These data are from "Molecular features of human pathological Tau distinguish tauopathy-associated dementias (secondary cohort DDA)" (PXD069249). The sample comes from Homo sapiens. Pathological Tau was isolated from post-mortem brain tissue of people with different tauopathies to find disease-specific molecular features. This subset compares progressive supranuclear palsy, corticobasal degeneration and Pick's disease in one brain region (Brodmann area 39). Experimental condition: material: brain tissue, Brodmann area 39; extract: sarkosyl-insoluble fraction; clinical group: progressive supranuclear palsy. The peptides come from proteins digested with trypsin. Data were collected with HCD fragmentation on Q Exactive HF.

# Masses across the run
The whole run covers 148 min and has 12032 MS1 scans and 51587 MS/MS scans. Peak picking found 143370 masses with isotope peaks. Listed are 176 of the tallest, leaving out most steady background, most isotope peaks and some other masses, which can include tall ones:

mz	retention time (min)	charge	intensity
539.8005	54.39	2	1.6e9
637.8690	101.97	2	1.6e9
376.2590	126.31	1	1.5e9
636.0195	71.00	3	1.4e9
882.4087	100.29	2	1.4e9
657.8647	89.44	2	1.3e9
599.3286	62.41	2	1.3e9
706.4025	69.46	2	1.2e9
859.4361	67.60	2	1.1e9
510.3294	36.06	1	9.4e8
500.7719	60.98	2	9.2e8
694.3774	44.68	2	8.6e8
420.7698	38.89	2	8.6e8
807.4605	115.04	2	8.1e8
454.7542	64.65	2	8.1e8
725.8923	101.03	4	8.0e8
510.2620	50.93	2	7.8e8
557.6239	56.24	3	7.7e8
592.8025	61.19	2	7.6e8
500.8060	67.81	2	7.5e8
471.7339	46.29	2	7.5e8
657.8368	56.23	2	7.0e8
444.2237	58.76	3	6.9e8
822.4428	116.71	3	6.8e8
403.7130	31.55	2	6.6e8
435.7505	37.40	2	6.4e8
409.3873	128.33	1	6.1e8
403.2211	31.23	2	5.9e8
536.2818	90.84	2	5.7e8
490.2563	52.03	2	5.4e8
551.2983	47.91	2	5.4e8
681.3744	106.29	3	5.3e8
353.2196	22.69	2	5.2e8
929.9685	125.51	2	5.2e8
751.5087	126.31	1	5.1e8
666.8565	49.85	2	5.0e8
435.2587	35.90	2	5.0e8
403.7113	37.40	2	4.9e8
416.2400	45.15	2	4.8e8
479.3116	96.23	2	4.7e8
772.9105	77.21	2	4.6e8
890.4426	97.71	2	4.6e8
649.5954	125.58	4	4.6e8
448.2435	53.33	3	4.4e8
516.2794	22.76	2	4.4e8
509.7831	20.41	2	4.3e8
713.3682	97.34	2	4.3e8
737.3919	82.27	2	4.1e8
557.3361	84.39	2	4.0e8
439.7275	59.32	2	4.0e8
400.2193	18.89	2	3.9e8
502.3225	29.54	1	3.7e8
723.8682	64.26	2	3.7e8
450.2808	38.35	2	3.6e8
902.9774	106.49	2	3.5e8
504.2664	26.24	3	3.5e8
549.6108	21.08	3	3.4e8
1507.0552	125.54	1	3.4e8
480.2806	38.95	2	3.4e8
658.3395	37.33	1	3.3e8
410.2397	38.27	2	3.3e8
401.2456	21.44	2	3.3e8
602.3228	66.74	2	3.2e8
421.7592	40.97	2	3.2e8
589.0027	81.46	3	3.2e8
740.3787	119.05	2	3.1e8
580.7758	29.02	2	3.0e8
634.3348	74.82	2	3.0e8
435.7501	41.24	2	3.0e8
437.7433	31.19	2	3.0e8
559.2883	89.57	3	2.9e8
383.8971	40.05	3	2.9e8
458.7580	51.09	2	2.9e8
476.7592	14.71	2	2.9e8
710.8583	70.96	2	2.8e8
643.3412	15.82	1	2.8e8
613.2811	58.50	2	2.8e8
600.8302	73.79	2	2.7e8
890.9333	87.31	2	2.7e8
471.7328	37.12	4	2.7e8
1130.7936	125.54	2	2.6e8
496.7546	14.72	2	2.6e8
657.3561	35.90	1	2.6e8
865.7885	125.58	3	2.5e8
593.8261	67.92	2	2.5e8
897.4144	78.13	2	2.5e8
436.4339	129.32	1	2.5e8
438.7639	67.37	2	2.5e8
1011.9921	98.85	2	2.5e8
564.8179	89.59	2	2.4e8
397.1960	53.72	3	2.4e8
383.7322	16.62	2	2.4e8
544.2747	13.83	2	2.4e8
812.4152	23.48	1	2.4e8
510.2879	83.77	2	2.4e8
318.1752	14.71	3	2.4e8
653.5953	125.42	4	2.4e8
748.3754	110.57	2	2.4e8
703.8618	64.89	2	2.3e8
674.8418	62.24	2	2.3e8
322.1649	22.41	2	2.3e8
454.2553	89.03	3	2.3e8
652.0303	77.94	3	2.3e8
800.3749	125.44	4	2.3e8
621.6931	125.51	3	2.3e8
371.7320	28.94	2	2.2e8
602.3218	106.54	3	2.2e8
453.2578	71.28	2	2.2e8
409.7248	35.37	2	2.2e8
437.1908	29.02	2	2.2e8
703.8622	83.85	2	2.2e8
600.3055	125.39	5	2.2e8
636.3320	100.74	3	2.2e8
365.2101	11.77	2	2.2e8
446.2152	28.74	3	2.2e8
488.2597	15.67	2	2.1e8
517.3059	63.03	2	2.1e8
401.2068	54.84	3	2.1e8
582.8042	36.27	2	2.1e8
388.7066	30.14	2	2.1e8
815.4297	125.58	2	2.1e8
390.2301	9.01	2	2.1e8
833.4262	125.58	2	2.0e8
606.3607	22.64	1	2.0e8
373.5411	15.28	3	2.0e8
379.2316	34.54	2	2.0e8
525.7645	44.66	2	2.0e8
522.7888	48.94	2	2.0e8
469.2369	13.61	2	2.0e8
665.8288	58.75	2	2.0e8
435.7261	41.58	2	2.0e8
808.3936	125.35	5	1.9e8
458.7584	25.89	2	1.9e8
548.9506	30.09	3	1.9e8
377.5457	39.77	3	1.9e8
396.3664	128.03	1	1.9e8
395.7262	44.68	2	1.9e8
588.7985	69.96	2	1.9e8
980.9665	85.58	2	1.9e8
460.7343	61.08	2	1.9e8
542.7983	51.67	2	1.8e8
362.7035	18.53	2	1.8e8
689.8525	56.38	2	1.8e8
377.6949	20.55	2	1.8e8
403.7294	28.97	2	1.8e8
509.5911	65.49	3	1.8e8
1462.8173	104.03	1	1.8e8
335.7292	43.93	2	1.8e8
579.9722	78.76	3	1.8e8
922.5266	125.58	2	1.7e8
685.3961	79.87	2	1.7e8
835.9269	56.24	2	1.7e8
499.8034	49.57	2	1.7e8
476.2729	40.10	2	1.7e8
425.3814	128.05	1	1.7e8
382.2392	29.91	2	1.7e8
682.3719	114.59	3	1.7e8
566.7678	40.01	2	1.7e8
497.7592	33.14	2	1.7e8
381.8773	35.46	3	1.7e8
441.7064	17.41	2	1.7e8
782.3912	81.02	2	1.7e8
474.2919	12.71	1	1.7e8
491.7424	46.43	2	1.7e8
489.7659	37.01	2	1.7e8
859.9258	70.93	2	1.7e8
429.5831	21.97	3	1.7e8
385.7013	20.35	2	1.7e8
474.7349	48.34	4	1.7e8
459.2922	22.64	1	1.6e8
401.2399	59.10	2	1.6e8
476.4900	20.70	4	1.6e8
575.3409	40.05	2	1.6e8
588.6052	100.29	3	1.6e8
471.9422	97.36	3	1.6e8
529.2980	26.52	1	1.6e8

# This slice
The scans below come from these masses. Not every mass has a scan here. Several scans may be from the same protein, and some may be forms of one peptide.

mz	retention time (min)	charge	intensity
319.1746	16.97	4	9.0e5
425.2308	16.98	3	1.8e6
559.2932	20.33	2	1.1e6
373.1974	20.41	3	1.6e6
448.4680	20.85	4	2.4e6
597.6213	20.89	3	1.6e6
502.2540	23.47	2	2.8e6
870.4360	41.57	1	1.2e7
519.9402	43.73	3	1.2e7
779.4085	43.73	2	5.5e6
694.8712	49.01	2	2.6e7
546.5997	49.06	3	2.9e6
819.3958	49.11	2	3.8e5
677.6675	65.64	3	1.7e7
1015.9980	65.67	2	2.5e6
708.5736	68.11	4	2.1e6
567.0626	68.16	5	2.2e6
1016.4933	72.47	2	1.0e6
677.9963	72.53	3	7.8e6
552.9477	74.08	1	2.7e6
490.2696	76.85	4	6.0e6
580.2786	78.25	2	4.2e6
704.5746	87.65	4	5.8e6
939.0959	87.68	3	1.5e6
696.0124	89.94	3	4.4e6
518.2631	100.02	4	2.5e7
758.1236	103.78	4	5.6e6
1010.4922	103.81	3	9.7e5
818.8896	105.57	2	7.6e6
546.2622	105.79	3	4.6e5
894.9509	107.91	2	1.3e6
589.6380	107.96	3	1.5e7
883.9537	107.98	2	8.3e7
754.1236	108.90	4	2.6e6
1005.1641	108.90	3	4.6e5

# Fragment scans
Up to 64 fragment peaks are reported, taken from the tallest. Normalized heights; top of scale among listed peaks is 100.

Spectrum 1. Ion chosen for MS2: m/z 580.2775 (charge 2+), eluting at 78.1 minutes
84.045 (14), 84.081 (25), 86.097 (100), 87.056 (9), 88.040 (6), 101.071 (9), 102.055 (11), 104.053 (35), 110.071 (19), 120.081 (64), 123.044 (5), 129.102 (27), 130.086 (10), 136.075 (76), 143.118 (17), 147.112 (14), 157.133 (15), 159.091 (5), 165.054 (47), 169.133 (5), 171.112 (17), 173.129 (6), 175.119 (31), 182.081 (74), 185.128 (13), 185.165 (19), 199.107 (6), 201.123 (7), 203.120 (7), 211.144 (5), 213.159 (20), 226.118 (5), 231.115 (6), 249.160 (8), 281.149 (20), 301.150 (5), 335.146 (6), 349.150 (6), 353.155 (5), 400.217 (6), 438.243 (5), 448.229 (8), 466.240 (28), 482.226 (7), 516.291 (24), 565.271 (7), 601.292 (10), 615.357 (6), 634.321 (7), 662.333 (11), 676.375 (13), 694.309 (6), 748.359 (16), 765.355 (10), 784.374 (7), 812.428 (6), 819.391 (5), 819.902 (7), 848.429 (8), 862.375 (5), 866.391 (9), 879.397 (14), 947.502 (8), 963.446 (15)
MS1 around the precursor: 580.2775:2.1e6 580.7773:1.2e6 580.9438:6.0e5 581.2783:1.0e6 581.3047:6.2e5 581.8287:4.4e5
Match: DKGVNSFMVY, 0.99
From: Dihydropyrimidinase-related protein 3 (DPYSL3, Q14195)
Assignments: K-NH3 immonium at 84.081; N immonium at 87.056; a1 at 88.040; M immonium at 104.053; F immonium at 120.081; Y immonium at 136.075; y1 at 182.081; b2-H2O at 226.118; y2 at 281.149; b3 at 301.150; int(NSF) at 349.150; b4 at 400.217; b6 at 601.292; b7 at 748.359; b8-NH3 at 862.375; b8 at 879.397

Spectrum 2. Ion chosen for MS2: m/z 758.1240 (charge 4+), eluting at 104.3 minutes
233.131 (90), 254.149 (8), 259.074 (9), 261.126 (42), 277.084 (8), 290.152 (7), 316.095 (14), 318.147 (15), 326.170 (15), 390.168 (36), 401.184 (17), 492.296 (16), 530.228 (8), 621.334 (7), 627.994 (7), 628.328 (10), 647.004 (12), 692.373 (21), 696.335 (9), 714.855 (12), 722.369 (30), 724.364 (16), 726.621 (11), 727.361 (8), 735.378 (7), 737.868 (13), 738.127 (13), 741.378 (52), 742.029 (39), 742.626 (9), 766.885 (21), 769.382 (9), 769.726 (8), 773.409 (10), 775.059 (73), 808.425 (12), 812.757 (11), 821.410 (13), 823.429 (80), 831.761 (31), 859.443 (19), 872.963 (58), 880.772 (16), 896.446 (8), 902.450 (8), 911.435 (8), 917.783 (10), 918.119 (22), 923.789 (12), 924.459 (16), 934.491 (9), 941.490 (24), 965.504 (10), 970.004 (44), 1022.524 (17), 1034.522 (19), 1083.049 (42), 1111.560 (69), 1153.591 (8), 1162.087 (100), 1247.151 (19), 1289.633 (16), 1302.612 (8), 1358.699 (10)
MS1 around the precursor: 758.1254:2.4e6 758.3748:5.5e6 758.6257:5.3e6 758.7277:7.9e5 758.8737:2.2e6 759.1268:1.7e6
Match: M[Oxidation]LEM[Oxidation]GITGPEGHVLSRPEELEAEAVFR, 0.99
From: Dihydropyrimidinase-related protein 3 (DPYSL3, Q14195)
Assignments: a2 at 233.131; int(EM[Oxidation]-H2O) at 259.074; b2 at 261.126; int(EM[Oxidation]) at 277.084; int(M[Oxidation]GI) at 318.147; b3-CH4SO at 326.170; b3 at 390.168; y4 at 492.296; b5-CH4SO at 530.228; y5 at 621.334; y16+++ at 627.994; y16+++ iso1 at 628.328; y17+++ at 647.004; y6 at 692.373; y12-NH3++ at 714.855; y19+++ at 722.369; y20+++ at 741.378; y13++ at 766.885; y21+++ at 775.059; y22+++ at 812.757; y7 at 821.410; y14++ at 823.429; y23+++ at 831.761; y15++ at 872.963; y24+++ at 880.772; y25+++ at 923.789; y8 at 934.491; y16++ at 941.490; y17++ at 970.004; y18++ at 1034.522; y19++ at 1083.049; y20++ at 1111.560; y21++ at 1162.087; y23++ at 1247.151; y11 at 1289.633

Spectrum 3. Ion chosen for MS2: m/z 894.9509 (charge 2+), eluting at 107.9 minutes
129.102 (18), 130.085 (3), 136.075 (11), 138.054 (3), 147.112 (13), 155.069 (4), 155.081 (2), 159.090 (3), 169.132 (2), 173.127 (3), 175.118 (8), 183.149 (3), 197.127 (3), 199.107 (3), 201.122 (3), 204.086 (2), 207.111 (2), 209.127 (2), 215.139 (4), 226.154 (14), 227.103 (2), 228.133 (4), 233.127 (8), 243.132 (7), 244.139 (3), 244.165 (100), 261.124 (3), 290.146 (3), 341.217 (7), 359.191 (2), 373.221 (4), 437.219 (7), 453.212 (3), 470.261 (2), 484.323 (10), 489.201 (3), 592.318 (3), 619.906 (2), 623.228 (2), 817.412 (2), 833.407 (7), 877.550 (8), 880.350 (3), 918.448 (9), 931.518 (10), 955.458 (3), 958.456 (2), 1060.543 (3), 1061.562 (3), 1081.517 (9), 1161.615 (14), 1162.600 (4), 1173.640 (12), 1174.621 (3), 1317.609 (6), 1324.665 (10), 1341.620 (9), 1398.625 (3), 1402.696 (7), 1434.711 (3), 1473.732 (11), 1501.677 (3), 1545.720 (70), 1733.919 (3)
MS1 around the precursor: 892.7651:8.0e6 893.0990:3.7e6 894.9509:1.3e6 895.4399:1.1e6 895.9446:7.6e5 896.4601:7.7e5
Match: FGPYYTEPVIAGLDPK and a sodium ion in place of a proton (+21.982 Da), position not fixed by the fragments, 0.40
From: Proteasome subunit beta type-3 (PSMB3, P49720), if the peptide is right
Assignments: y1-H2O at 129.102; y1-NH3 at 130.085; Y immonium at 136.075; y1 at 147.112; int(GP) at 155.081; int(PV-CO) at 169.132; int(PV) at 197.127; y2-H2O at 226.154; int(PY-CO) at 233.127; y2 at 244.165; int(PY) at 261.124; int(VIAG) at 341.217; y3 at 359.191; b7 at 880.350; y11 at 1161.615; b12 at 1317.609; y12 at 1324.665; b14 at 1545.720

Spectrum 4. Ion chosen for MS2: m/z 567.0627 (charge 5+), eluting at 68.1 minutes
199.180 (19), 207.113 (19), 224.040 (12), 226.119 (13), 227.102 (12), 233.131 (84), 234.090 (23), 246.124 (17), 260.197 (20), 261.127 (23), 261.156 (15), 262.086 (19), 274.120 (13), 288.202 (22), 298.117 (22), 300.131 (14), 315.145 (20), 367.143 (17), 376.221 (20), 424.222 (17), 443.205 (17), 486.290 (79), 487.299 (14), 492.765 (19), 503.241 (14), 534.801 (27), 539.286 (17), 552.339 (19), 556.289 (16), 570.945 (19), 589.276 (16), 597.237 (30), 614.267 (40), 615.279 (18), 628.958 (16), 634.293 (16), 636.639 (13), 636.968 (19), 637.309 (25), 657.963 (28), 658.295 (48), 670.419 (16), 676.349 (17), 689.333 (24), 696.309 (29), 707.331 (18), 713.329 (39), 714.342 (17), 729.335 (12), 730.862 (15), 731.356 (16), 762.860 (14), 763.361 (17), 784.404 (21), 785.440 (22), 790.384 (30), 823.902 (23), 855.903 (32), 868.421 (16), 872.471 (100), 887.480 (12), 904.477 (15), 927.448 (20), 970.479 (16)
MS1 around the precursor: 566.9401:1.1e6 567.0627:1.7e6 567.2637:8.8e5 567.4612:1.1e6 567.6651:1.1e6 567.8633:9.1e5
Match: WQQGNVFSC[Propionamide]SVM[Oxidation]HEALHNHYTQK, 0.99
From: Immunoglobulin gamma-1 heavy chain (P0DOX5) (or a close relative)
Assignments: y5+++ at 226.119; b2-NH3 at 298.117; int(QGN) at 300.131; b2 at 315.145; y3 at 376.221; b3 at 443.205; y4 at 539.286; y9++ at 556.289; y14+++ at 570.945; b5-NH3 at 597.237; b5 at 614.267; y15+++ at 628.958; y16+++ at 657.963; y16+++ iso1 at 658.295; y5 at 676.349; y11++ at 689.333; b6-NH3 at 696.309; b6 at 713.329; y12-CH4SO++ at 730.862; y12++ at 762.860; y12++ iso1 at 763.361; y6 at 790.384; y14++ at 855.903; y7 at 927.448

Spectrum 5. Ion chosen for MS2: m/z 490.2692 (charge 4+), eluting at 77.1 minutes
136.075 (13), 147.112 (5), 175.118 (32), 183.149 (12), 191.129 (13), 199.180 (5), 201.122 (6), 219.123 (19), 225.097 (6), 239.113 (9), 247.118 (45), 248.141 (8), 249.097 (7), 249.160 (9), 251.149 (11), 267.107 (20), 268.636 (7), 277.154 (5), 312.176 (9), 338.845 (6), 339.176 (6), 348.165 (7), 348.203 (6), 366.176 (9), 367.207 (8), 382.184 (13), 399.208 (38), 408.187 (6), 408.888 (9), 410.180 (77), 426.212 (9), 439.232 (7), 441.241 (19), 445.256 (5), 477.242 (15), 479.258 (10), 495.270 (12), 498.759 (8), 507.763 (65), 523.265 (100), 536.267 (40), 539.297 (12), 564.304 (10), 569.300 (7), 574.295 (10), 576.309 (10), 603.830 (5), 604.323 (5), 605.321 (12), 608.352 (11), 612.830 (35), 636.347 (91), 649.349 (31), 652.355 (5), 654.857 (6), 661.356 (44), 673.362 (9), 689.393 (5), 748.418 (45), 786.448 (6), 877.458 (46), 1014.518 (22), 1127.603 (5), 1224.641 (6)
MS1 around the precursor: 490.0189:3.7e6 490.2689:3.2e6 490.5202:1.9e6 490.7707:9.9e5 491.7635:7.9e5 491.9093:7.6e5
Match: no reliable match

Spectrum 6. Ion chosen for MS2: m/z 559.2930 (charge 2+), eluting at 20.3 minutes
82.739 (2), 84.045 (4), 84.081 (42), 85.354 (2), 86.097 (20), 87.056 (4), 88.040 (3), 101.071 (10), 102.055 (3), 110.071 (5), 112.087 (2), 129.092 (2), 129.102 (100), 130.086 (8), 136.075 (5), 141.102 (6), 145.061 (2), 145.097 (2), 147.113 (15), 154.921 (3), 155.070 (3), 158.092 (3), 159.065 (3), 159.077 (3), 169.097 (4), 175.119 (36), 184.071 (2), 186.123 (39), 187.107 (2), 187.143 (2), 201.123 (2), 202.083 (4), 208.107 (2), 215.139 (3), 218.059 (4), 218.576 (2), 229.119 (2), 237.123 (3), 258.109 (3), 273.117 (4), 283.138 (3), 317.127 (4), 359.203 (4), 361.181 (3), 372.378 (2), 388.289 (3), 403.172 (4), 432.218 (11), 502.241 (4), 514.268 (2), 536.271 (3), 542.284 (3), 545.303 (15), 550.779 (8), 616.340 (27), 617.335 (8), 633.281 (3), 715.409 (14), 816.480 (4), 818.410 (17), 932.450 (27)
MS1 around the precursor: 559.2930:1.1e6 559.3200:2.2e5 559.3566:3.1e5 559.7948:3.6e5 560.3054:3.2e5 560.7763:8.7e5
Match: GKNCVAIAADR, 0.99
From: Proteasome subunit beta type-3 (PSMB3, P49720)
Assignments: K-NH3 immonium at 84.081; L/I immonium at 86.097; N immonium at 87.056; D immonium at 88.040; R-NH3 immonium at 112.087; y1-NH3 at 158.092; b2-NH3 at 169.097; y1 at 175.119; b2 at 186.123; int(NC) at 218.059; int(AAD) at 258.109; y2-NH3 at 273.117; b3-NH3 at 283.138; int(NCV) at 317.127; y3 at 361.181; b4 at 403.172; y4 at 432.218; b5 at 502.241; y5 at 545.303; p-NH3++ at 550.779; y6 at 616.340; y7 at 715.409; y8 at 818.410; y9 at 932.450

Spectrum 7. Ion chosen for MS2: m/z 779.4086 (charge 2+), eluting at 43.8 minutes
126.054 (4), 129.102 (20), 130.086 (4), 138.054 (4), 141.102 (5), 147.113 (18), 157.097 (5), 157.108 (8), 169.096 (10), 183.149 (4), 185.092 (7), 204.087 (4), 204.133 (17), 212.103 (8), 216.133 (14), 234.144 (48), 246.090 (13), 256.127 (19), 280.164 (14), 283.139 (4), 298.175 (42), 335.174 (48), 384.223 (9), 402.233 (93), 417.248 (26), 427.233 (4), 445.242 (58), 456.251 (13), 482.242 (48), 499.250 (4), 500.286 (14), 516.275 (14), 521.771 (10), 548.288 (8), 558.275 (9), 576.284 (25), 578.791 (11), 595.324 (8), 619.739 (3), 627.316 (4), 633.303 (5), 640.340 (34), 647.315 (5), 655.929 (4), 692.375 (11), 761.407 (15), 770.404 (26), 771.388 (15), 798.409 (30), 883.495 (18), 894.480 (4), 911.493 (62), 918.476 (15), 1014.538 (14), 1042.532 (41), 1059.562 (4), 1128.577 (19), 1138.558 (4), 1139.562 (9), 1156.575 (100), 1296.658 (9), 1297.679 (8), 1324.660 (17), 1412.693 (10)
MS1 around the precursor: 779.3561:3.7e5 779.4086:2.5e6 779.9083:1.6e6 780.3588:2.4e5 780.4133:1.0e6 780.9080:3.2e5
Match: RPISADSAIMNPASK, 0.99
From: Clathrin heavy chain 1 (CLTC, Q00610)
Assignments: y1-H2O at 129.102; y1-NH3 at 130.086; int(PA-CO) at 141.102; y1 at 147.113; int(PA) at 169.096; int(NP) at 212.103; y2-H2O at 216.133; y2 at 234.144; int(MN) at 246.090; int(PAS) at 256.127; int(PIS-H2O) at 280.164; int(NPA) at 283.139; int(PIS) at 298.175; y4-H2O at 384.223; y4 at 402.233; b9++ at 456.251; y5-NH3 at 499.250; y5 at 516.275; b10++ at 521.771; b11++ at 578.791; b12++ at 627.316; b6 at 640.340; y6 at 647.315; p-H2O++ at 770.404; b8 at 798.409; a9 at 883.495; b9 at 911.493; y9 at 918.476; a10 at 1014.538; b10 at 1042.532; a11 at 1128.577; b11-H2O at 1138.558; b11 at 1156.575; b13 at 1324.660

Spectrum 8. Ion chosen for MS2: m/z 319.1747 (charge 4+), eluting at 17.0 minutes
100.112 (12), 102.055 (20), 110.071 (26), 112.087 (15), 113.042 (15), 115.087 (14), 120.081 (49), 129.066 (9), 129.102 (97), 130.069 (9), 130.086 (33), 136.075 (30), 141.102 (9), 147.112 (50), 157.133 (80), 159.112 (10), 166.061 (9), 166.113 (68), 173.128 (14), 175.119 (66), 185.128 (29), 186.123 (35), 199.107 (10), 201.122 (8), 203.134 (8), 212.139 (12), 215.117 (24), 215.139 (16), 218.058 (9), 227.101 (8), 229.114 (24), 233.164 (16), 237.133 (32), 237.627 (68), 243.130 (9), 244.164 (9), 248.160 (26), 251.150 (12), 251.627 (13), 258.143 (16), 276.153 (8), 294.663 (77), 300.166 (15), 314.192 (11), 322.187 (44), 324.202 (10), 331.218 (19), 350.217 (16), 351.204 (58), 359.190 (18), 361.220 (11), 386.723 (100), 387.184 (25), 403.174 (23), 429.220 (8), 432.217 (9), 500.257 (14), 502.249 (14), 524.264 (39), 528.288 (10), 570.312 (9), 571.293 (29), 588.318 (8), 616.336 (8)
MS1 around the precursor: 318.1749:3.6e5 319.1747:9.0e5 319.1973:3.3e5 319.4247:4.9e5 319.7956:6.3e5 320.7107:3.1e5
Compared with scan 6, this peptide measures about 156.10 Da heavier. Shared peaks include scan 6's b2, b4, b5 and y1. Shifted by that mass: scan 6's y4 to 588.318 (y5 here).
Match: GKNCVAIAADRR, 0.99
From: Proteasome subunit beta type-3 (PSMB3, P49720)
Assignments: R-NH3 immonium at 112.087; y2++ at 166.113; y1 at 175.119; b2 at 186.123; y3-NH3++ at 215.117; b5++ at 251.627; y5++ at 294.663; b3 at 300.166; y2-NH3 at 314.192; y2 at 331.218; y6++ at 351.204; y7++ at 386.723; b4 at 403.174; y3-NH3 at 429.220; y4-NH3 at 500.257; b5 at 502.249; y5-H2O at 570.312; y5-NH3 at 571.293; y5 at 588.318

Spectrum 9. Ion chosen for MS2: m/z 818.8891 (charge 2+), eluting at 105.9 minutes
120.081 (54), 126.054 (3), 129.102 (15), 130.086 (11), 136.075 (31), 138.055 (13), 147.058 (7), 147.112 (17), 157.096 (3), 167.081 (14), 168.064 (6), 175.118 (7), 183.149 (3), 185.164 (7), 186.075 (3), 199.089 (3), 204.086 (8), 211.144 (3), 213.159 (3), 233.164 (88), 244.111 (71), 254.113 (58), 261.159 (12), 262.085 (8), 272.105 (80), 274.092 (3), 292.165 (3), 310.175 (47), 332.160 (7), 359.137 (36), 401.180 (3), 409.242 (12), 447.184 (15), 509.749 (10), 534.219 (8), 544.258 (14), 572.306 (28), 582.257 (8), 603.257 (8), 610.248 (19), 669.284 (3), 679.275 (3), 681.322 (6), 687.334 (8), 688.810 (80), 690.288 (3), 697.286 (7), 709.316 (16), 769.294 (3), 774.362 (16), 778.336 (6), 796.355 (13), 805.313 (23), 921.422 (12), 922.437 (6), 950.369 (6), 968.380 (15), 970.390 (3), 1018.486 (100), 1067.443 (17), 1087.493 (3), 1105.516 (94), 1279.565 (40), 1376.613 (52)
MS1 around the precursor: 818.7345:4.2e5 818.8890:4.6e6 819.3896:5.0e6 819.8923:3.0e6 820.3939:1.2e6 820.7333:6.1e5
Match: FIPC[Propionamide]SPFSDYVYK, 0.99
From: Dihydropyrimidinase-related protein 3 (DPYSL3, Q14195)
Assignments: F immonium at 120.081; y1-H2O at 129.102; y1-NH3 at 130.086; Y immonium at 136.075; y1 at 147.112; int(IP-CO) at 183.149; int(IP) at 211.144; a2 at 233.164; int(PC[Propionamide]-CO) at 244.111; b2 at 261.159; int(C[Propionamide]S) at 262.085; int(PC[Propionamide]) at 272.105; y2-H2O at 292.165; y2 at 310.175; int(SPF) at 332.160; int(PC[Propionamide]S) at 359.137; y3 at 409.242; int(PFSD) at 447.184; y8++ at 509.749; y9-H2O++ at 544.258; y4 at 572.306; int(PC[Propionamide]SPF) at 603.257; int(PFSDY) at 610.248; y5 at 687.334; y11++ at 688.810; int(PC[Propionamide]SPFS) at 690.288; int(PFSDYV) at 709.316; y6 at 774.362; y8 at 1018.486; y9 at 1105.516; y10 at 1279.565; y11 at 1376.613

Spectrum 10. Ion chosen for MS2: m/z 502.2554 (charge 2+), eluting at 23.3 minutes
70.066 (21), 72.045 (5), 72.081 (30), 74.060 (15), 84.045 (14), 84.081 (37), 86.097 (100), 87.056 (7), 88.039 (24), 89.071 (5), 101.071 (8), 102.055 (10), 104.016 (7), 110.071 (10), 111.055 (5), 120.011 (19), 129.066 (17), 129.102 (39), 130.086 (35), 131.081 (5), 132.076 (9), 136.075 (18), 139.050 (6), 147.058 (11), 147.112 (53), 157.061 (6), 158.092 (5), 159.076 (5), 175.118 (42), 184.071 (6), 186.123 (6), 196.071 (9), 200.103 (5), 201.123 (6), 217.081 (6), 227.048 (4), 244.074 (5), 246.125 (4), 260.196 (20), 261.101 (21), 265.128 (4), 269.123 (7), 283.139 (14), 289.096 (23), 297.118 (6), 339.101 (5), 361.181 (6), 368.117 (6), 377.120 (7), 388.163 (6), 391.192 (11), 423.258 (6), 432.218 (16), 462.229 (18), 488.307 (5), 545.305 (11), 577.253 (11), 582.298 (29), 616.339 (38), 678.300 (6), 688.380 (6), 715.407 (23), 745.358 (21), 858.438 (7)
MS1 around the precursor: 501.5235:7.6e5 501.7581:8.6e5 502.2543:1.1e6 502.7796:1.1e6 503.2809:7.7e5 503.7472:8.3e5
Compared with scan 6, this peptide measures about 114.08 Da lighter. Shared peaks include scan 6's y1, y3, y4, y5, y6 and y7. Shifted by that mass: that scan's b4 to 289.096 (b2 here), b5 to 388.163 (b3 here).
Match: NC[Propionamide]VAIAADR, 0.99
From: Proteasome subunit beta type-3 (PSMB3, P49720)
Assignments: V immonium at 72.081; L/I immonium at 86.097; a1 at 87.056; D immonium at 88.039; y1-NH3 at 158.092; y1 at 175.118; a2 at 261.101; b2 at 289.096; y3 at 361.181; b3 at 388.163; y4 at 432.218; y5 at 545.305; y6 at 616.339; y7 at 715.407

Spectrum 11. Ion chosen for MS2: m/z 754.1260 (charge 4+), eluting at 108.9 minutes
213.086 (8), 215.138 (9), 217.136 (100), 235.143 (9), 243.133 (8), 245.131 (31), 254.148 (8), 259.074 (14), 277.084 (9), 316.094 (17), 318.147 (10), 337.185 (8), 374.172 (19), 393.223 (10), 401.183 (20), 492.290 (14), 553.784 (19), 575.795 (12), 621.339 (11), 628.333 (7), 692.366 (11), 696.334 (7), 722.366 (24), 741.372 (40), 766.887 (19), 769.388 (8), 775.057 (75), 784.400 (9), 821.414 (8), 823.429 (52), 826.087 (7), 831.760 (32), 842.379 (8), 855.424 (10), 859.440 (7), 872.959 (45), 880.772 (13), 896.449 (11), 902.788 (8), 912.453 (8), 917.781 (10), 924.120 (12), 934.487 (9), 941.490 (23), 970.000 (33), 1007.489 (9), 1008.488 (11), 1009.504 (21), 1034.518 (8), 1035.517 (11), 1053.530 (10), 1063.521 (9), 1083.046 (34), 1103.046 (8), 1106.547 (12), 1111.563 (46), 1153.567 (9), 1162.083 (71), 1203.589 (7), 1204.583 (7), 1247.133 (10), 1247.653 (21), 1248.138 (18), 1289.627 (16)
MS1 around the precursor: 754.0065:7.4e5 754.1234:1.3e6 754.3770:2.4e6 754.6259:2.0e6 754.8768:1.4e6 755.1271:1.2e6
Compared with scan 2, the neutral mass is about 15.99 Da lighter. Recurring here: scan 2's y19++, y19+++, y20++, y21++, y21+++, y23++, y23+++ and y24+++. Moved by the same mass: that scan's b2 to 245.131, b3 to 374.172.
Match: MLEM[Oxidation]GITGPEGHVLSRPEELEAEAVFR, 0.98
From: Dihydropyrimidinase-related protein 3 (DPYSL3, Q14195)
Assignments: int(IT) at 215.138; a2 at 217.136; int(LE) at 243.133; b2 at 245.131; int(EM[Oxidation]-H2O) at 259.074; int(EM[Oxidation]) at 277.084; int(M[Oxidation]GI) at 318.147; b3 at 374.172; y4 at 492.290; y5 at 621.339; y6 at 692.366; y19+++ at 722.366; y13++ at 766.887; y21+++ at 775.057; y7 at 821.414; y14++ at 823.429; y23+++ at 831.760; y15++ at 872.959; y24+++ at 880.772; y8 at 934.487; y16++ at 941.490; y17++ at 970.000; y18++ at 1034.518; y9 at 1063.521; y19++ at 1083.046; y20-NH3++ at 1103.046; y20++ at 1111.563; y21-NH3++ at 1153.567; y21++ at 1162.083; y23++ at 1247.133; y11 at 1289.627

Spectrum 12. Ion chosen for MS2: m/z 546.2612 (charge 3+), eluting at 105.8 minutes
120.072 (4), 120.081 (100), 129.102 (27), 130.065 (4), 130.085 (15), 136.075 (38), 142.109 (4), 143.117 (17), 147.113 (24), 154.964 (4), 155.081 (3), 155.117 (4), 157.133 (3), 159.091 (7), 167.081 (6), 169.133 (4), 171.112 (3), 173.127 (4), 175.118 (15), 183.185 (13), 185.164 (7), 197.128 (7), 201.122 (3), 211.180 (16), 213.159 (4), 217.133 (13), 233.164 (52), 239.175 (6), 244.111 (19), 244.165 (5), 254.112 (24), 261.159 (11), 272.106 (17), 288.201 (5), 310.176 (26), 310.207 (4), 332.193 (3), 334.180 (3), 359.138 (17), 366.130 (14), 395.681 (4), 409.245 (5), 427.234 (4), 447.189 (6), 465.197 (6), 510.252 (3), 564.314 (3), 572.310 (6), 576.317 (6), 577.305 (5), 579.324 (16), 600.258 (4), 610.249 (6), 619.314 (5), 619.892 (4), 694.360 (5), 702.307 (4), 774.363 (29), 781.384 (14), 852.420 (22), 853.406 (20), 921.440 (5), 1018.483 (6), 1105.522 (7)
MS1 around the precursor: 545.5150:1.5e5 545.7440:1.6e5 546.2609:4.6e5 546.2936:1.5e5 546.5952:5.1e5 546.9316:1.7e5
Same neutral mass as scan 9, at another charge and at about the same time. Shared peaks include scan 9's b2, y1, y2, y3, y4, y6, y8 and y9.
Match: FIPC[Propionamide]SPFSDYVYK, 0.99
From: Dihydropyrimidinase-related protein 3 (DPYSL3, Q14195)
Assignments: F immonium at 120.081; y1-H2O at 129.102; y1-NH3 at 130.085; Y immonium at 136.075; y1 at 147.113; a2 at 233.164; int(PC[Propionamide]-CO) at 244.111; b2 at 261.159; int(PC[Propionamide]) at 272.106; y2 at 310.176; int(PC[Propionamide]S) at 359.138; int(SDY) at 366.130; y3 at 409.245; int(PFSD) at 447.189; int(SDYV) at 465.197; y4 at 572.310; int(PFSDY) at 610.249; y6 at 774.363; y7 at 921.440; y8 at 1018.483; y9 at 1105.522

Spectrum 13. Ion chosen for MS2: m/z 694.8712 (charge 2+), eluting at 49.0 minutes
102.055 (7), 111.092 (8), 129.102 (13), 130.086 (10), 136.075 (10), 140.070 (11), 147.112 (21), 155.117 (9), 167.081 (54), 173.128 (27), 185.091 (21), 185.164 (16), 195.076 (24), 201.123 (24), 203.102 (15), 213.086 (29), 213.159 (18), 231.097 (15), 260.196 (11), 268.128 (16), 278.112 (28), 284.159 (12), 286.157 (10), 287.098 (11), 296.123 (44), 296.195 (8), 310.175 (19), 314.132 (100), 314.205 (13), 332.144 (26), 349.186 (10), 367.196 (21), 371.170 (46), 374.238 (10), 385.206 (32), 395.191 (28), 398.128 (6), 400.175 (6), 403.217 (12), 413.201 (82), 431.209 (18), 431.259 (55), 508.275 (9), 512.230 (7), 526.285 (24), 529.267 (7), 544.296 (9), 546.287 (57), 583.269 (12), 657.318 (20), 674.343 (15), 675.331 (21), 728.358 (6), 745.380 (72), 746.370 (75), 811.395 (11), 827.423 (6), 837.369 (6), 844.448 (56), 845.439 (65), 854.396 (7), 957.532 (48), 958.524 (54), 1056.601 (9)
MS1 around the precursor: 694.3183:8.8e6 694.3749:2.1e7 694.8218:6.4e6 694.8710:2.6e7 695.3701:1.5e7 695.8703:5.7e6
Match: TELGNSDLKGNLK, 0.90
From: Leucine-rich repeat- and IQ domain-containing protein 1 (LRRIQ1, Q96JM4)
Assignments: E immonium at 102.055; y1-H2O at 129.102; y1-NH3 at 130.086; y1 at 147.112; a2 at 203.102; b2-H2O at 213.086; b2 at 231.097; y2 at 260.196; y3 at 374.238; y4 at 431.259

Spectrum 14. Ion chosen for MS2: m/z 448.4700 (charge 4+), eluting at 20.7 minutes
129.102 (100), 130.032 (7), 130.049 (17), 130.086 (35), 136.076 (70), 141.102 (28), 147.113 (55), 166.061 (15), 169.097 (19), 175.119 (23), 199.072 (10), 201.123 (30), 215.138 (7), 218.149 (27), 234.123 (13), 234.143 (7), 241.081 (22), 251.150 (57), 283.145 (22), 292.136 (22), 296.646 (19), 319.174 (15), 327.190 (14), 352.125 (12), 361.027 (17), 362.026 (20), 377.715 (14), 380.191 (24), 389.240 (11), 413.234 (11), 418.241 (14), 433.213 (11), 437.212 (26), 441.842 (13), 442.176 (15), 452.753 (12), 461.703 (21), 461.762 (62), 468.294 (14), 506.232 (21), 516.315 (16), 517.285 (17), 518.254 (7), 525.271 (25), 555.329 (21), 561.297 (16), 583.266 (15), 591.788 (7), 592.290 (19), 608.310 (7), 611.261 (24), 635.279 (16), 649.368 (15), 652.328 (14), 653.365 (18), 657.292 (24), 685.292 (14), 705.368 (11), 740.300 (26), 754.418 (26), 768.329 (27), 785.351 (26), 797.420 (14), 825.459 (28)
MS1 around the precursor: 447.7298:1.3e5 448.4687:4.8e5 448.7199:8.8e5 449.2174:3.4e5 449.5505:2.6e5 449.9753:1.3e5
Match: IHEGC[Propionamide]EEPATHNALAK, 0.99
From: Clathrin heavy chain 1 (CLTC, Q00610)
Assignments: y1-H2O at 129.102; y1-NH3 at 130.086; y1 at 147.113; y2-NH3 at 201.123; y2 at 218.149; b2 at 251.150; y6++ at 327.190; y7++ at 377.715; b3 at 380.191; y8++ at 413.234; b4 at 437.212; y9-H2O++ at 452.753; y9++ at 461.762; y5 at 516.315; y10-H2O++ at 517.285; a5 at 583.266; b5 at 611.261; y6 at 653.365; b6 at 740.300; y7 at 754.418; y8 at 825.459

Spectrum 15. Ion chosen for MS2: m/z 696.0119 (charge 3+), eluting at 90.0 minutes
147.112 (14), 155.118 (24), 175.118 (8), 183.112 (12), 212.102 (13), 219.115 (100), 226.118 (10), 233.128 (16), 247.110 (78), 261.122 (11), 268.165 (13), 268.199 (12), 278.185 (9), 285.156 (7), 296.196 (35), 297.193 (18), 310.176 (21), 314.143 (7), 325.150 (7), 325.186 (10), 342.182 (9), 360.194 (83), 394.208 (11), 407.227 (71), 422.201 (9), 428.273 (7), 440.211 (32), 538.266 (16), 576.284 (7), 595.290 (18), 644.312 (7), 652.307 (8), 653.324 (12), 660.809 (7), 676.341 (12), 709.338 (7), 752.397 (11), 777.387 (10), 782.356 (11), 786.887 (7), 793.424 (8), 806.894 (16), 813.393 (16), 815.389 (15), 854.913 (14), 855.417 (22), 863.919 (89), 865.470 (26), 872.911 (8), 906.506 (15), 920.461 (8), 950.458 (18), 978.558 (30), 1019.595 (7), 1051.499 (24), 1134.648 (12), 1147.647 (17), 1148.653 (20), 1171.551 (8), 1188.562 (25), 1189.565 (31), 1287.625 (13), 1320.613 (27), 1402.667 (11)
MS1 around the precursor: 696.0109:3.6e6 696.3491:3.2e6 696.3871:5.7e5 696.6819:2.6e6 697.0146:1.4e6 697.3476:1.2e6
Match: M[Oxidation]VIPGGIDVHTHFQMPYK, 0.99
From: Dihydropyrimidinase-related protein 3 (DPYSL3, Q14195)
Assignments: y1 at 147.112; b2-CH4SO at 183.112; int(PGG) at 212.102; a2 at 219.115; b2 at 247.110; y4-NH3++ at 261.122; int(IPG) at 268.165; b3-CH4SO at 296.196; y2 at 310.176; y5-NH3++ at 325.150; int(IPGG) at 325.186; b3-H2O at 342.182; b3 at 360.194; y3 at 407.227; int(PGGID) at 440.211; y4 at 538.266; y15+++ at 576.284; y10++ at 644.312; y13++ at 786.887; y6 at 813.393; y14++ at 815.389; y15-H2O++ at 854.913; y15-H2O++ iso1 at 855.417; y15++ at 863.919; y16++ at 920.461; y7 at 950.458; y8 at 1051.499; y9 at 1188.562; y9 iso1 at 1189.565; y10 at 1287.625

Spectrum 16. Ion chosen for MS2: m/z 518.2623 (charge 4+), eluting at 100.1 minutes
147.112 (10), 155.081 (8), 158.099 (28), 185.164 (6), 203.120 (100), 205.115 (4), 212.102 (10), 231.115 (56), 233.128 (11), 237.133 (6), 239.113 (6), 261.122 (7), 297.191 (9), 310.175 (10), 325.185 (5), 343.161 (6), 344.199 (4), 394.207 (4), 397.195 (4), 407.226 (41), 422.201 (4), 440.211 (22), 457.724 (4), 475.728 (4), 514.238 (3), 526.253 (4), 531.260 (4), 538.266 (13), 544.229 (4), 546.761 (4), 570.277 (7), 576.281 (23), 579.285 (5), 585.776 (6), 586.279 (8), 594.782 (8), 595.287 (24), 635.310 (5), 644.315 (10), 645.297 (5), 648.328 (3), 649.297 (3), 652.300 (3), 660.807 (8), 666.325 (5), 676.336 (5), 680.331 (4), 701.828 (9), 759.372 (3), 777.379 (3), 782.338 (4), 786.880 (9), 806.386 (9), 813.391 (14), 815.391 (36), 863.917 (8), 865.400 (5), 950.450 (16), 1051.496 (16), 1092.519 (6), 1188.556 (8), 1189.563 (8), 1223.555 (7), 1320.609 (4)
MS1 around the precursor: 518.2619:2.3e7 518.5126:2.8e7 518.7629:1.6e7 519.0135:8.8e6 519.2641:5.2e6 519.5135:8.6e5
Relative to scan 15, the neutral mass is about 15.99 Da lighter. Recurring here: that scan's y7, y8, y9, y10++, y13++, y14++, y15++ and y15+++. Moved by the same mass: scan 15's b2 to 231.115, b3 to 344.199.
Match: MVIPGGIDVHTHFQMPYK, 0.99
From: Dihydropyrimidinase-related protein 3 (DPYSL3, Q14195)
Assignments: y1 at 147.112; int(PG) at 155.081; a2 at 203.120; int(PGG) at 212.102; b2 at 231.115; int(VH) at 237.133; int(HT) at 239.113; y4-NH3++ at 261.122; y2 at 310.175; int(IPGG) at 325.185; int(GGID) at 343.161; b3 at 344.199; y3 at 407.226; int(PGGID) at 440.211; y7++ at 475.728; int(THFQ) at 514.238; y8++ at 526.253; y4 at 538.266; int(HFQM) at 544.229; y15+++ at 576.281; y9-H2O++ at 585.776; y9-H2O++ iso1 at 586.279; y9++ at 594.782; y10-H2O++ at 635.310; y10++ at 644.315; y5-NH3 at 649.297; y5 at 666.325; y11++ at 701.828; y13++ at 786.880; y14-H2O++ at 806.386; y6 at 813.391; y14++ at 815.391; y15++ at 863.917; y7 at 950.450; y8 at 1051.496; y9 at 1188.556; y9 iso1 at 1189.563

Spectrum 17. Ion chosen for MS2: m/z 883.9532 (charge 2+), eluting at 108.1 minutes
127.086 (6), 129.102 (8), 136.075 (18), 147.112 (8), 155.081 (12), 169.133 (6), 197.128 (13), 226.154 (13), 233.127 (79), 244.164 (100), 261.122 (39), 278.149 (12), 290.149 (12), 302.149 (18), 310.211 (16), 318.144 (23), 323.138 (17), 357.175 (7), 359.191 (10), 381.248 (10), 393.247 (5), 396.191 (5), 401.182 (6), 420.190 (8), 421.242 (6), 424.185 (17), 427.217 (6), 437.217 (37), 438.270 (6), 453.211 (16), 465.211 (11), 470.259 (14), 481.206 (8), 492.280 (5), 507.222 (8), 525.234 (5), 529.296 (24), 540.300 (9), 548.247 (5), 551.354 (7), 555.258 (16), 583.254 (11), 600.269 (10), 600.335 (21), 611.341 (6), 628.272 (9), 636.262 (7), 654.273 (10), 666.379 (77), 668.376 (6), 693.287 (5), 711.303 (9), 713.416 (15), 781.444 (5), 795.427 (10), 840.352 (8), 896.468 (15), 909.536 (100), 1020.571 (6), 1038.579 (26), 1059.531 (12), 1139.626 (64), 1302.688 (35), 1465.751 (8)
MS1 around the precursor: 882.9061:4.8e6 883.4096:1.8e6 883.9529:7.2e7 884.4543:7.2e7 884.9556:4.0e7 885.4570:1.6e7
Match: FGPYYTEPVIAGLDPK, 0.99
From: Proteasome subunit beta type-3 (PSMB3, P49720)
Assignments: int(GP-CO) at 127.086; y1-H2O at 129.102; Y immonium at 136.075; y1 at 147.112; int(GP) at 155.081; int(PV-CO) at 169.133; int(PV) at 197.128; y2-H2O at 226.154; int(PY-CO) at 233.127; y2 at 244.164; int(PY) at 261.122; b3 at 302.149; int(PVI) at 310.211; int(GPY) at 318.144; int(AGLD) at 357.175; y3 at 359.191; int(PVIA) at 381.248; int(PYY) at 424.185; int(TEPV) at 427.217; a4 at 437.217; int(PVIAG) at 438.270; b4 at 465.211; int(GPYY) at 481.206; int(PYYT) at 525.234; y5 at 529.296; int(PVIAGL) at 551.354; y6 at 600.335; b5 at 628.272; int(PYYTE) at 654.273; y7 at 713.416; b7-H2O at 840.352; y9 at 909.536; y10-H2O at 1020.571; y10 at 1038.579; y11 at 1139.626; y12 at 1302.688; y13 at 1465.751

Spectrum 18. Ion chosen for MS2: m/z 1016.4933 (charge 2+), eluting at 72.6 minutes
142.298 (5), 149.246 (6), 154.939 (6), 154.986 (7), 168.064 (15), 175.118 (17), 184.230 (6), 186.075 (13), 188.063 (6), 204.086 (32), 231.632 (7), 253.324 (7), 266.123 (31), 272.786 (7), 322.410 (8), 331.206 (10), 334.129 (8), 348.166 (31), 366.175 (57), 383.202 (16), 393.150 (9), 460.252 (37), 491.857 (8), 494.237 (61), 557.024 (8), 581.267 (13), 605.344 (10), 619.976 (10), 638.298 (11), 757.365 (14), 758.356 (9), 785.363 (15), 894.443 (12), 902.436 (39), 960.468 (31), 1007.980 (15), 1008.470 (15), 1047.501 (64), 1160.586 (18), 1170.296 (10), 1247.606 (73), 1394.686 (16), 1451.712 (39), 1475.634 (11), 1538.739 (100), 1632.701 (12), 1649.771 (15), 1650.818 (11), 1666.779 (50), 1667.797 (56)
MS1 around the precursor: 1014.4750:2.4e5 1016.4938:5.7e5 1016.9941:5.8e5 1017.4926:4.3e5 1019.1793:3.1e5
Match: N[Deamidated]LHQSGFSLSGTQVDEGVR, 0.95
From: Dihydropyrimidinase-related protein 3 (DPYSL3, Q14195)
Assignments: y1 at 175.118; int(HQ) at 266.123; y3 at 331.206; b3-H2O at 348.166; b3 at 366.175; y4 at 460.252; b4 at 494.237; b5 at 581.267; b6 at 638.298; a7 at 757.365; b7 at 785.363; y17++ at 902.436; y9 at 960.468; p-NH3++ at 1007.980; y10 at 1047.501; y11 at 1160.586; y12 at 1247.606; y13 at 1394.686; y14 at 1451.712; y15 at 1538.739; y16-NH3 at 1649.771; y16 at 1666.779

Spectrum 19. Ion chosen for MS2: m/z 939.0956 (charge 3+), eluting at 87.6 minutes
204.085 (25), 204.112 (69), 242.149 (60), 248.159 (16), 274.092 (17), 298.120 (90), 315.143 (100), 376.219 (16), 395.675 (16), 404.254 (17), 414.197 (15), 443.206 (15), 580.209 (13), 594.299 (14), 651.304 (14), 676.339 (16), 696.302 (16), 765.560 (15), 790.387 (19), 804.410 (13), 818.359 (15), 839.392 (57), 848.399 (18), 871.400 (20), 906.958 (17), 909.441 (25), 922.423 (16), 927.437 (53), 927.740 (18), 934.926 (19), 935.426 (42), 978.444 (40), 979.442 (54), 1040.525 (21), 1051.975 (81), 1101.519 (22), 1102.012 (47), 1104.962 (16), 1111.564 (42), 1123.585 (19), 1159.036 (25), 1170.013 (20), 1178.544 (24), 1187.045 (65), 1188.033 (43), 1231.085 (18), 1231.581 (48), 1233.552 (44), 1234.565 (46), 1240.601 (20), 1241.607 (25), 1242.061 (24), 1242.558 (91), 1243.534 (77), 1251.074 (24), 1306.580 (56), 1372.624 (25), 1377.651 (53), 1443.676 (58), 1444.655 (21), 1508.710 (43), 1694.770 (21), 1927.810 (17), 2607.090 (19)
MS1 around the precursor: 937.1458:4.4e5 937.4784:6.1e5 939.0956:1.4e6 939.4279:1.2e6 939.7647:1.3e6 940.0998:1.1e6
Against scan 4, this peptide measures about 16.01 Da lighter. Recurring here: that scan's b2, b3, y3, y5, y6 and y7.
Match: WQQGNVFSC[Propionamide]SVMHEALHNHYTQK, 0.98
From: Immunoglobulin gamma-1 heavy chain (P0DOX5) (or a close relative)
Assignments: b2-NH3 at 298.120; b2 at 315.143; y3 at 376.219; b3 at 443.206; y5 at 676.339; b6-NH3 at 696.302; y6 at 790.387; y14-NH3++ at 839.392; y7-H2O at 909.441; y7 at 927.437; y15++ at 934.926; y15++ iso1 at 935.426; y16++ at 978.444; y8 at 1040.525; y17++ at 1051.975; y18++ at 1101.519; y18++ iso1 at 1102.012; y9 at 1111.564; y20-NH3++ at 1178.544; y20++ at 1187.045; y10 at 1240.601; y10 iso1 at 1241.607; y21-H2O++ at 1242.061; y21-NH3++ at 1242.558; y21++ at 1251.074; y22-NH3++ at 1306.580; y11 at 1377.651; y12 at 1508.710

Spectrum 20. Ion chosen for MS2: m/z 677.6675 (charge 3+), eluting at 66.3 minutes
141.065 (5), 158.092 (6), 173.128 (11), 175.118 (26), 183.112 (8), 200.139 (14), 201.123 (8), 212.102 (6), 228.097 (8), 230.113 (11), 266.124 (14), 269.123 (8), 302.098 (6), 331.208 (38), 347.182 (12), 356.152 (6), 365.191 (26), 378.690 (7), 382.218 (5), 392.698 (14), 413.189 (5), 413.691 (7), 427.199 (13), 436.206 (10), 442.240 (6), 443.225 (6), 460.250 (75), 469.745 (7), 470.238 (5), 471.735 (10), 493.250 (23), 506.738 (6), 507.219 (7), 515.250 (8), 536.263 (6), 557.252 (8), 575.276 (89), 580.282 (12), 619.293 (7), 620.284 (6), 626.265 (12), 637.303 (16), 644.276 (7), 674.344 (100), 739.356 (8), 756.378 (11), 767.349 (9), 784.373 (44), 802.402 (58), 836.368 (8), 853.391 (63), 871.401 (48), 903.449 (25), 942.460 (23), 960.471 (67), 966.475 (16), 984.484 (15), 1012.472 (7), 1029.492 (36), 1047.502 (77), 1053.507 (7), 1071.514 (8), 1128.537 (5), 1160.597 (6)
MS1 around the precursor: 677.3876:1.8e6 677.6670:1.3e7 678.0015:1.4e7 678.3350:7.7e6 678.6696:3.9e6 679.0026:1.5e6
Against scan 18, this peptide measures about 0.99 Da lighter. Shared peaks include that scan's y1, y3, y4, y9 and y10. Moved by the same mass: scan 18's b3 to 365.191, b4 to 493.250, b5 to 580.282, b6 to 637.303, b7 to 784.373.
Match: NLHQSGFSLSGTQVDEGVR, 0.99
From: Dihydropyrimidinase-related protein 3 (DPYSL3, Q14195)
Assignments: y1-NH3 at 158.092; int(SL-CO) at 173.128; y1 at 175.118; int(SL-H2O) at 183.112; a2 at 200.139; int(SL) at 201.123; int(TQ-H2O) at 212.102; int(TQ) at 230.113; int(HQ) at 266.124; int(DEG) at 302.098; y3 at 331.208; b3-H2O at 347.182; b3 at 365.191; b8-H2O++ at 427.199; b8++ at 436.206; y4-H2O at 442.240; y4-NH3 at 443.225; y4 at 460.250; y9-H2O++ at 471.735; b4 at 493.250; y10-H2O++ at 515.250; b10++ at 536.263; y5 at 575.276; b5 at 580.282; b6-H2O at 619.293; b6 at 637.303; y6 at 674.344; a7 at 756.378; b7-NH3 at 767.349; b7 at 784.373; y7 at 802.402; b8-H2O at 853.391; b8 at 871.401; y8 at 903.449; y9-H2O at 942.460; y9 at 960.471; b9-H2O at 966.475; b9 at 984.484; y10-H2O at 1029.492; y10 at 1047.502; b10-H2O at 1053.507; b10 at 1071.514; b11 at 1128.537

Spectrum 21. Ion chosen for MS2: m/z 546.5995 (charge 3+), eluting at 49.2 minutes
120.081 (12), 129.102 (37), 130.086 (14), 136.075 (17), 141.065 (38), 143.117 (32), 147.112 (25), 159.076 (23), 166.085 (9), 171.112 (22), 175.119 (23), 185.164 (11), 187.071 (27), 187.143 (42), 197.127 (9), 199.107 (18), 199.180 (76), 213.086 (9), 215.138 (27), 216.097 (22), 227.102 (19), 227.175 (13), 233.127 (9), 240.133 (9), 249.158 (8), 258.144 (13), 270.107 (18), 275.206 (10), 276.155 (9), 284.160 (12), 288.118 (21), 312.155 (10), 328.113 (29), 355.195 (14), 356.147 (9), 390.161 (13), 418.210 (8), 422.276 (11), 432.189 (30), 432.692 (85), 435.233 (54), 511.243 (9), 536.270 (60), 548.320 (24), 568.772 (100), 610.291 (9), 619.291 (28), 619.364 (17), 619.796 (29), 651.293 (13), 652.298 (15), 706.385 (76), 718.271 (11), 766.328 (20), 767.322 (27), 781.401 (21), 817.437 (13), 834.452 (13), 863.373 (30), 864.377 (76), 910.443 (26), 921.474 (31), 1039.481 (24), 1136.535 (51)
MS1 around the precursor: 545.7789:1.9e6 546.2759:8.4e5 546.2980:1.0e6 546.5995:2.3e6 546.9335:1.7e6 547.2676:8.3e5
Match: ADTLTPEECQQFKK, 0.99
From: Septin-7 (SEPTIN7, Q16181)
Assignments: F immonium at 120.081; y1-H2O at 129.102; y1-NH3 at 130.086; y1 at 147.112; a2 at 159.076; b2 at 187.071; b3-H2O at 270.107; y2 at 275.206; b3 at 288.118; int(PEE) at 356.147; y3 at 422.276; y8-H2O++ at 511.243; y9++ at 568.772; y10-H2O++ at 610.291; y10++ at 619.291; y10++ iso1 at 619.796; y6 at 781.401; y7 at 910.443; y8 at 1039.481; y9 at 1136.535

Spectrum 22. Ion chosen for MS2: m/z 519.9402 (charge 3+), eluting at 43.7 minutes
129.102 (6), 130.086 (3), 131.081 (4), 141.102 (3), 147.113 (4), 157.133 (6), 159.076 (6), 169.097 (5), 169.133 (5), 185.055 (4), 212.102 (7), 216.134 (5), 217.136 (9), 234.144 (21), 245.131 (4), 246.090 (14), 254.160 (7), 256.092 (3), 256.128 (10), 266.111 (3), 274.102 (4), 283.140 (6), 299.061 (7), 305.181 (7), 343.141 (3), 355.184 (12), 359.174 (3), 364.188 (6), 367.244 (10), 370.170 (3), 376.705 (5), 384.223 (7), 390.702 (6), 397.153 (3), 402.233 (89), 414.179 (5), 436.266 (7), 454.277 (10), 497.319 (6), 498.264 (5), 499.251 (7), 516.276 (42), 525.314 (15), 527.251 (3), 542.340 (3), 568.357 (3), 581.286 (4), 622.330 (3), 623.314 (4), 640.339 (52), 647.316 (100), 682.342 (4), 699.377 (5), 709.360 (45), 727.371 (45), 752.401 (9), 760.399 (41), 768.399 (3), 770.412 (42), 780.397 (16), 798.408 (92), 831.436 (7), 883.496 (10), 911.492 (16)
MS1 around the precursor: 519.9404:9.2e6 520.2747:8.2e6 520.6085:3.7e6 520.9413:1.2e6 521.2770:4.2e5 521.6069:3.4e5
Same neutral mass as scan 7, at another charge and at about the same time. The peaks in common include scan 7's b6, b8, b9, y1, y2, y4, y5 and y6.
Match: RPISADSAIMNPASK, 0.99
From: Clathrin heavy chain 1 (CLTC, Q00610)
Assignments: y1-H2O at 129.102; y1-NH3 at 130.086; int(SA-CO) at 131.081; int(PA-CO) at 141.102; y1 at 147.113; int(SA) at 159.076; int(PA) at 169.097; int(NP) at 212.102; y2-H2O at 216.134; int(IM-CO) at 217.136; y2 at 234.144; int(IM) at 245.131; int(MN) at 246.090; b2 at 254.160; int(SAD-H2O) at 256.092; int(PAS) at 256.128; int(SAD) at 274.102; int(NPA) at 283.140; y3 at 305.181; int(MNP) at 343.141; b7-H2O++ at 355.184; int(IMN) at 359.174; b7++ at 364.188; b3 at 367.244; int(NPAS) at 370.170; y4-H2O at 384.223; b8-H2O++ at 390.702; y4 at 402.233; int(MNPA) at 414.179; b4-H2O at 436.266; b4 at 454.277; a5 at 497.319; y5-H2O at 498.264; y5-NH3 at 499.251; y5 at 516.276; b5 at 525.314; b6-H2O at 622.330; b6-NH3 at 623.314; b6 at 640.339; y6 at 647.316; a7 at 699.377; b7-H2O at 709.360; b7 at 727.371; y7 at 760.399; a8 at 770.412; b8-H2O at 780.397; b8 at 798.408; y8 at 831.436; a9 at 883.496; b9 at 911.492

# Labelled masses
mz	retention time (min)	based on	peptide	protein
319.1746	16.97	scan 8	GKNCVAIAADRR	PSMB3
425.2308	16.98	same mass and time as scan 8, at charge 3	GKNCVAIAADRR	PSMB3
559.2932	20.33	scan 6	GKNCVAIAADR	PSMB3
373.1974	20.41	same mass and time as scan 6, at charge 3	GKNCVAIAADR	PSMB3
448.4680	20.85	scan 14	IHEGC[Propionamide]EEPATHNALAK	CLTC
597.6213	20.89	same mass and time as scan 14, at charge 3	IHEGC[Propionamide]EEPATHNALAK	CLTC
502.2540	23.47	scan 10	NC[Propionamide]VAIAADR	PSMB3
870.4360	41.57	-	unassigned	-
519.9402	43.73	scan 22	RPISADSAIMNPASK	CLTC
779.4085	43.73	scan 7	RPISADSAIMNPASK	CLTC
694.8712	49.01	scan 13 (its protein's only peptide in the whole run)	TELGNSDLKGNLK	LRRIQ1 (rests on one peptide)
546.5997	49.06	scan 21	ADTLTPEECQQFKK	SEPTIN7
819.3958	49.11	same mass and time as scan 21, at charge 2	ADTLTPEECQQFKK	SEPTIN7
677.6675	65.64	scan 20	NLHQSGFSLSGTQVDEGVR	DPYSL3
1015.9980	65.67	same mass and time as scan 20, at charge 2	NLHQSGFSLSGTQVDEGVR	DPYSL3
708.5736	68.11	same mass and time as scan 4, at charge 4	WQQGNVFSC[Propionamide]SVM[Oxidation]HEALHNHYTQK	Immunoglobulin gamma-1 heavy chain (P0DOX5) (or a close relative)
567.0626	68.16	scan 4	WQQGNVFSC[Propionamide]SVM[Oxidation]HEALHNHYTQK	Immunoglobulin gamma-1 heavy chain (P0DOX5) (or a close relative)
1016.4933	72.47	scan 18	N[Deamidated]LHQSGFSLSGTQVDEGVR	DPYSL3
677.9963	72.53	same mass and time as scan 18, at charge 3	N[Deamidated]LHQSGFSLSGTQVDEGVR	DPYSL3
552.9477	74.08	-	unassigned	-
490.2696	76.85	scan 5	unassigned	-
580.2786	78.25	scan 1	DKGVNSFMVY	DPYSL3
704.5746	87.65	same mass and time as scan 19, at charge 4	WQQGNVFSC[Propionamide]SVMHEALHNHYTQK	Immunoglobulin gamma-1 heavy chain (P0DOX5) (or a close relative)
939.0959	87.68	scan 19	WQQGNVFSC[Propionamide]SVMHEALHNHYTQK	Immunoglobulin gamma-1 heavy chain (P0DOX5) (or a close relative)
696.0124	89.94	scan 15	M[Oxidation]VIPGGIDVHTHFQMPYK	DPYSL3
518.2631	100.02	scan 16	MVIPGGIDVHTHFQMPYK	DPYSL3
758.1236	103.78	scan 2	M[Oxidation]LEM[Oxidation]GITGPEGHVLSRPEELEAEAVFR	DPYSL3
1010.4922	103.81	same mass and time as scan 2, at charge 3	M[Oxidation]LEM[Oxidation]GITGPEGHVLSRPEELEAEAVFR	DPYSL3
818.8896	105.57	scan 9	FIPC[Propionamide]SPFSDYVYK	DPYSL3
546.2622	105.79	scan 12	FIPC[Propionamide]SPFSDYVYK	DPYSL3
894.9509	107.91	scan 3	FGPYYTEPVIAGLDPK, carrying a sodium ion in place of a proton (+21.982 Da) at an undetermined site (only a guess)	PSMB3, if the peptide is right
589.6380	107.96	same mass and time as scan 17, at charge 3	FGPYYTEPVIAGLDPK	PSMB3
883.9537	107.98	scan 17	FGPYYTEPVIAGLDPK	PSMB3
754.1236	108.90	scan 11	MLEM[Oxidation]GITGPEGHVLSRPEELEAEAVFR	DPYSL3
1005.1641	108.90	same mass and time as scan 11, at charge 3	MLEM[Oxidation]GITGPEGHVLSRPEELEAEAVFR	DPYSL3

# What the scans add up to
- Scans 1, 2, 9, 11, 12, 15, 16, 18 and 20: 5 peptides of Dihydropyrimidinase-related protein 3 (DPYSL3, Q14195). These scans cover residues 64-81, 158-167, 212-238, 468-480 and 532-550 of its 570 residues.
- Scans 6, 8, 10 and 17: 4 peptides of Proteasome subunit beta type-3 (PSMB3, P49720). These scans cover residues 16-27 and 100-115 of its 205 residues. Scan 3 may belong here too.
- Scans 7, 14 and 22: 2 peptides of Clathrin heavy chain 1 (CLTC, Q00610). These scans cover residues 64-78 and 866-881 of its 1675 residues.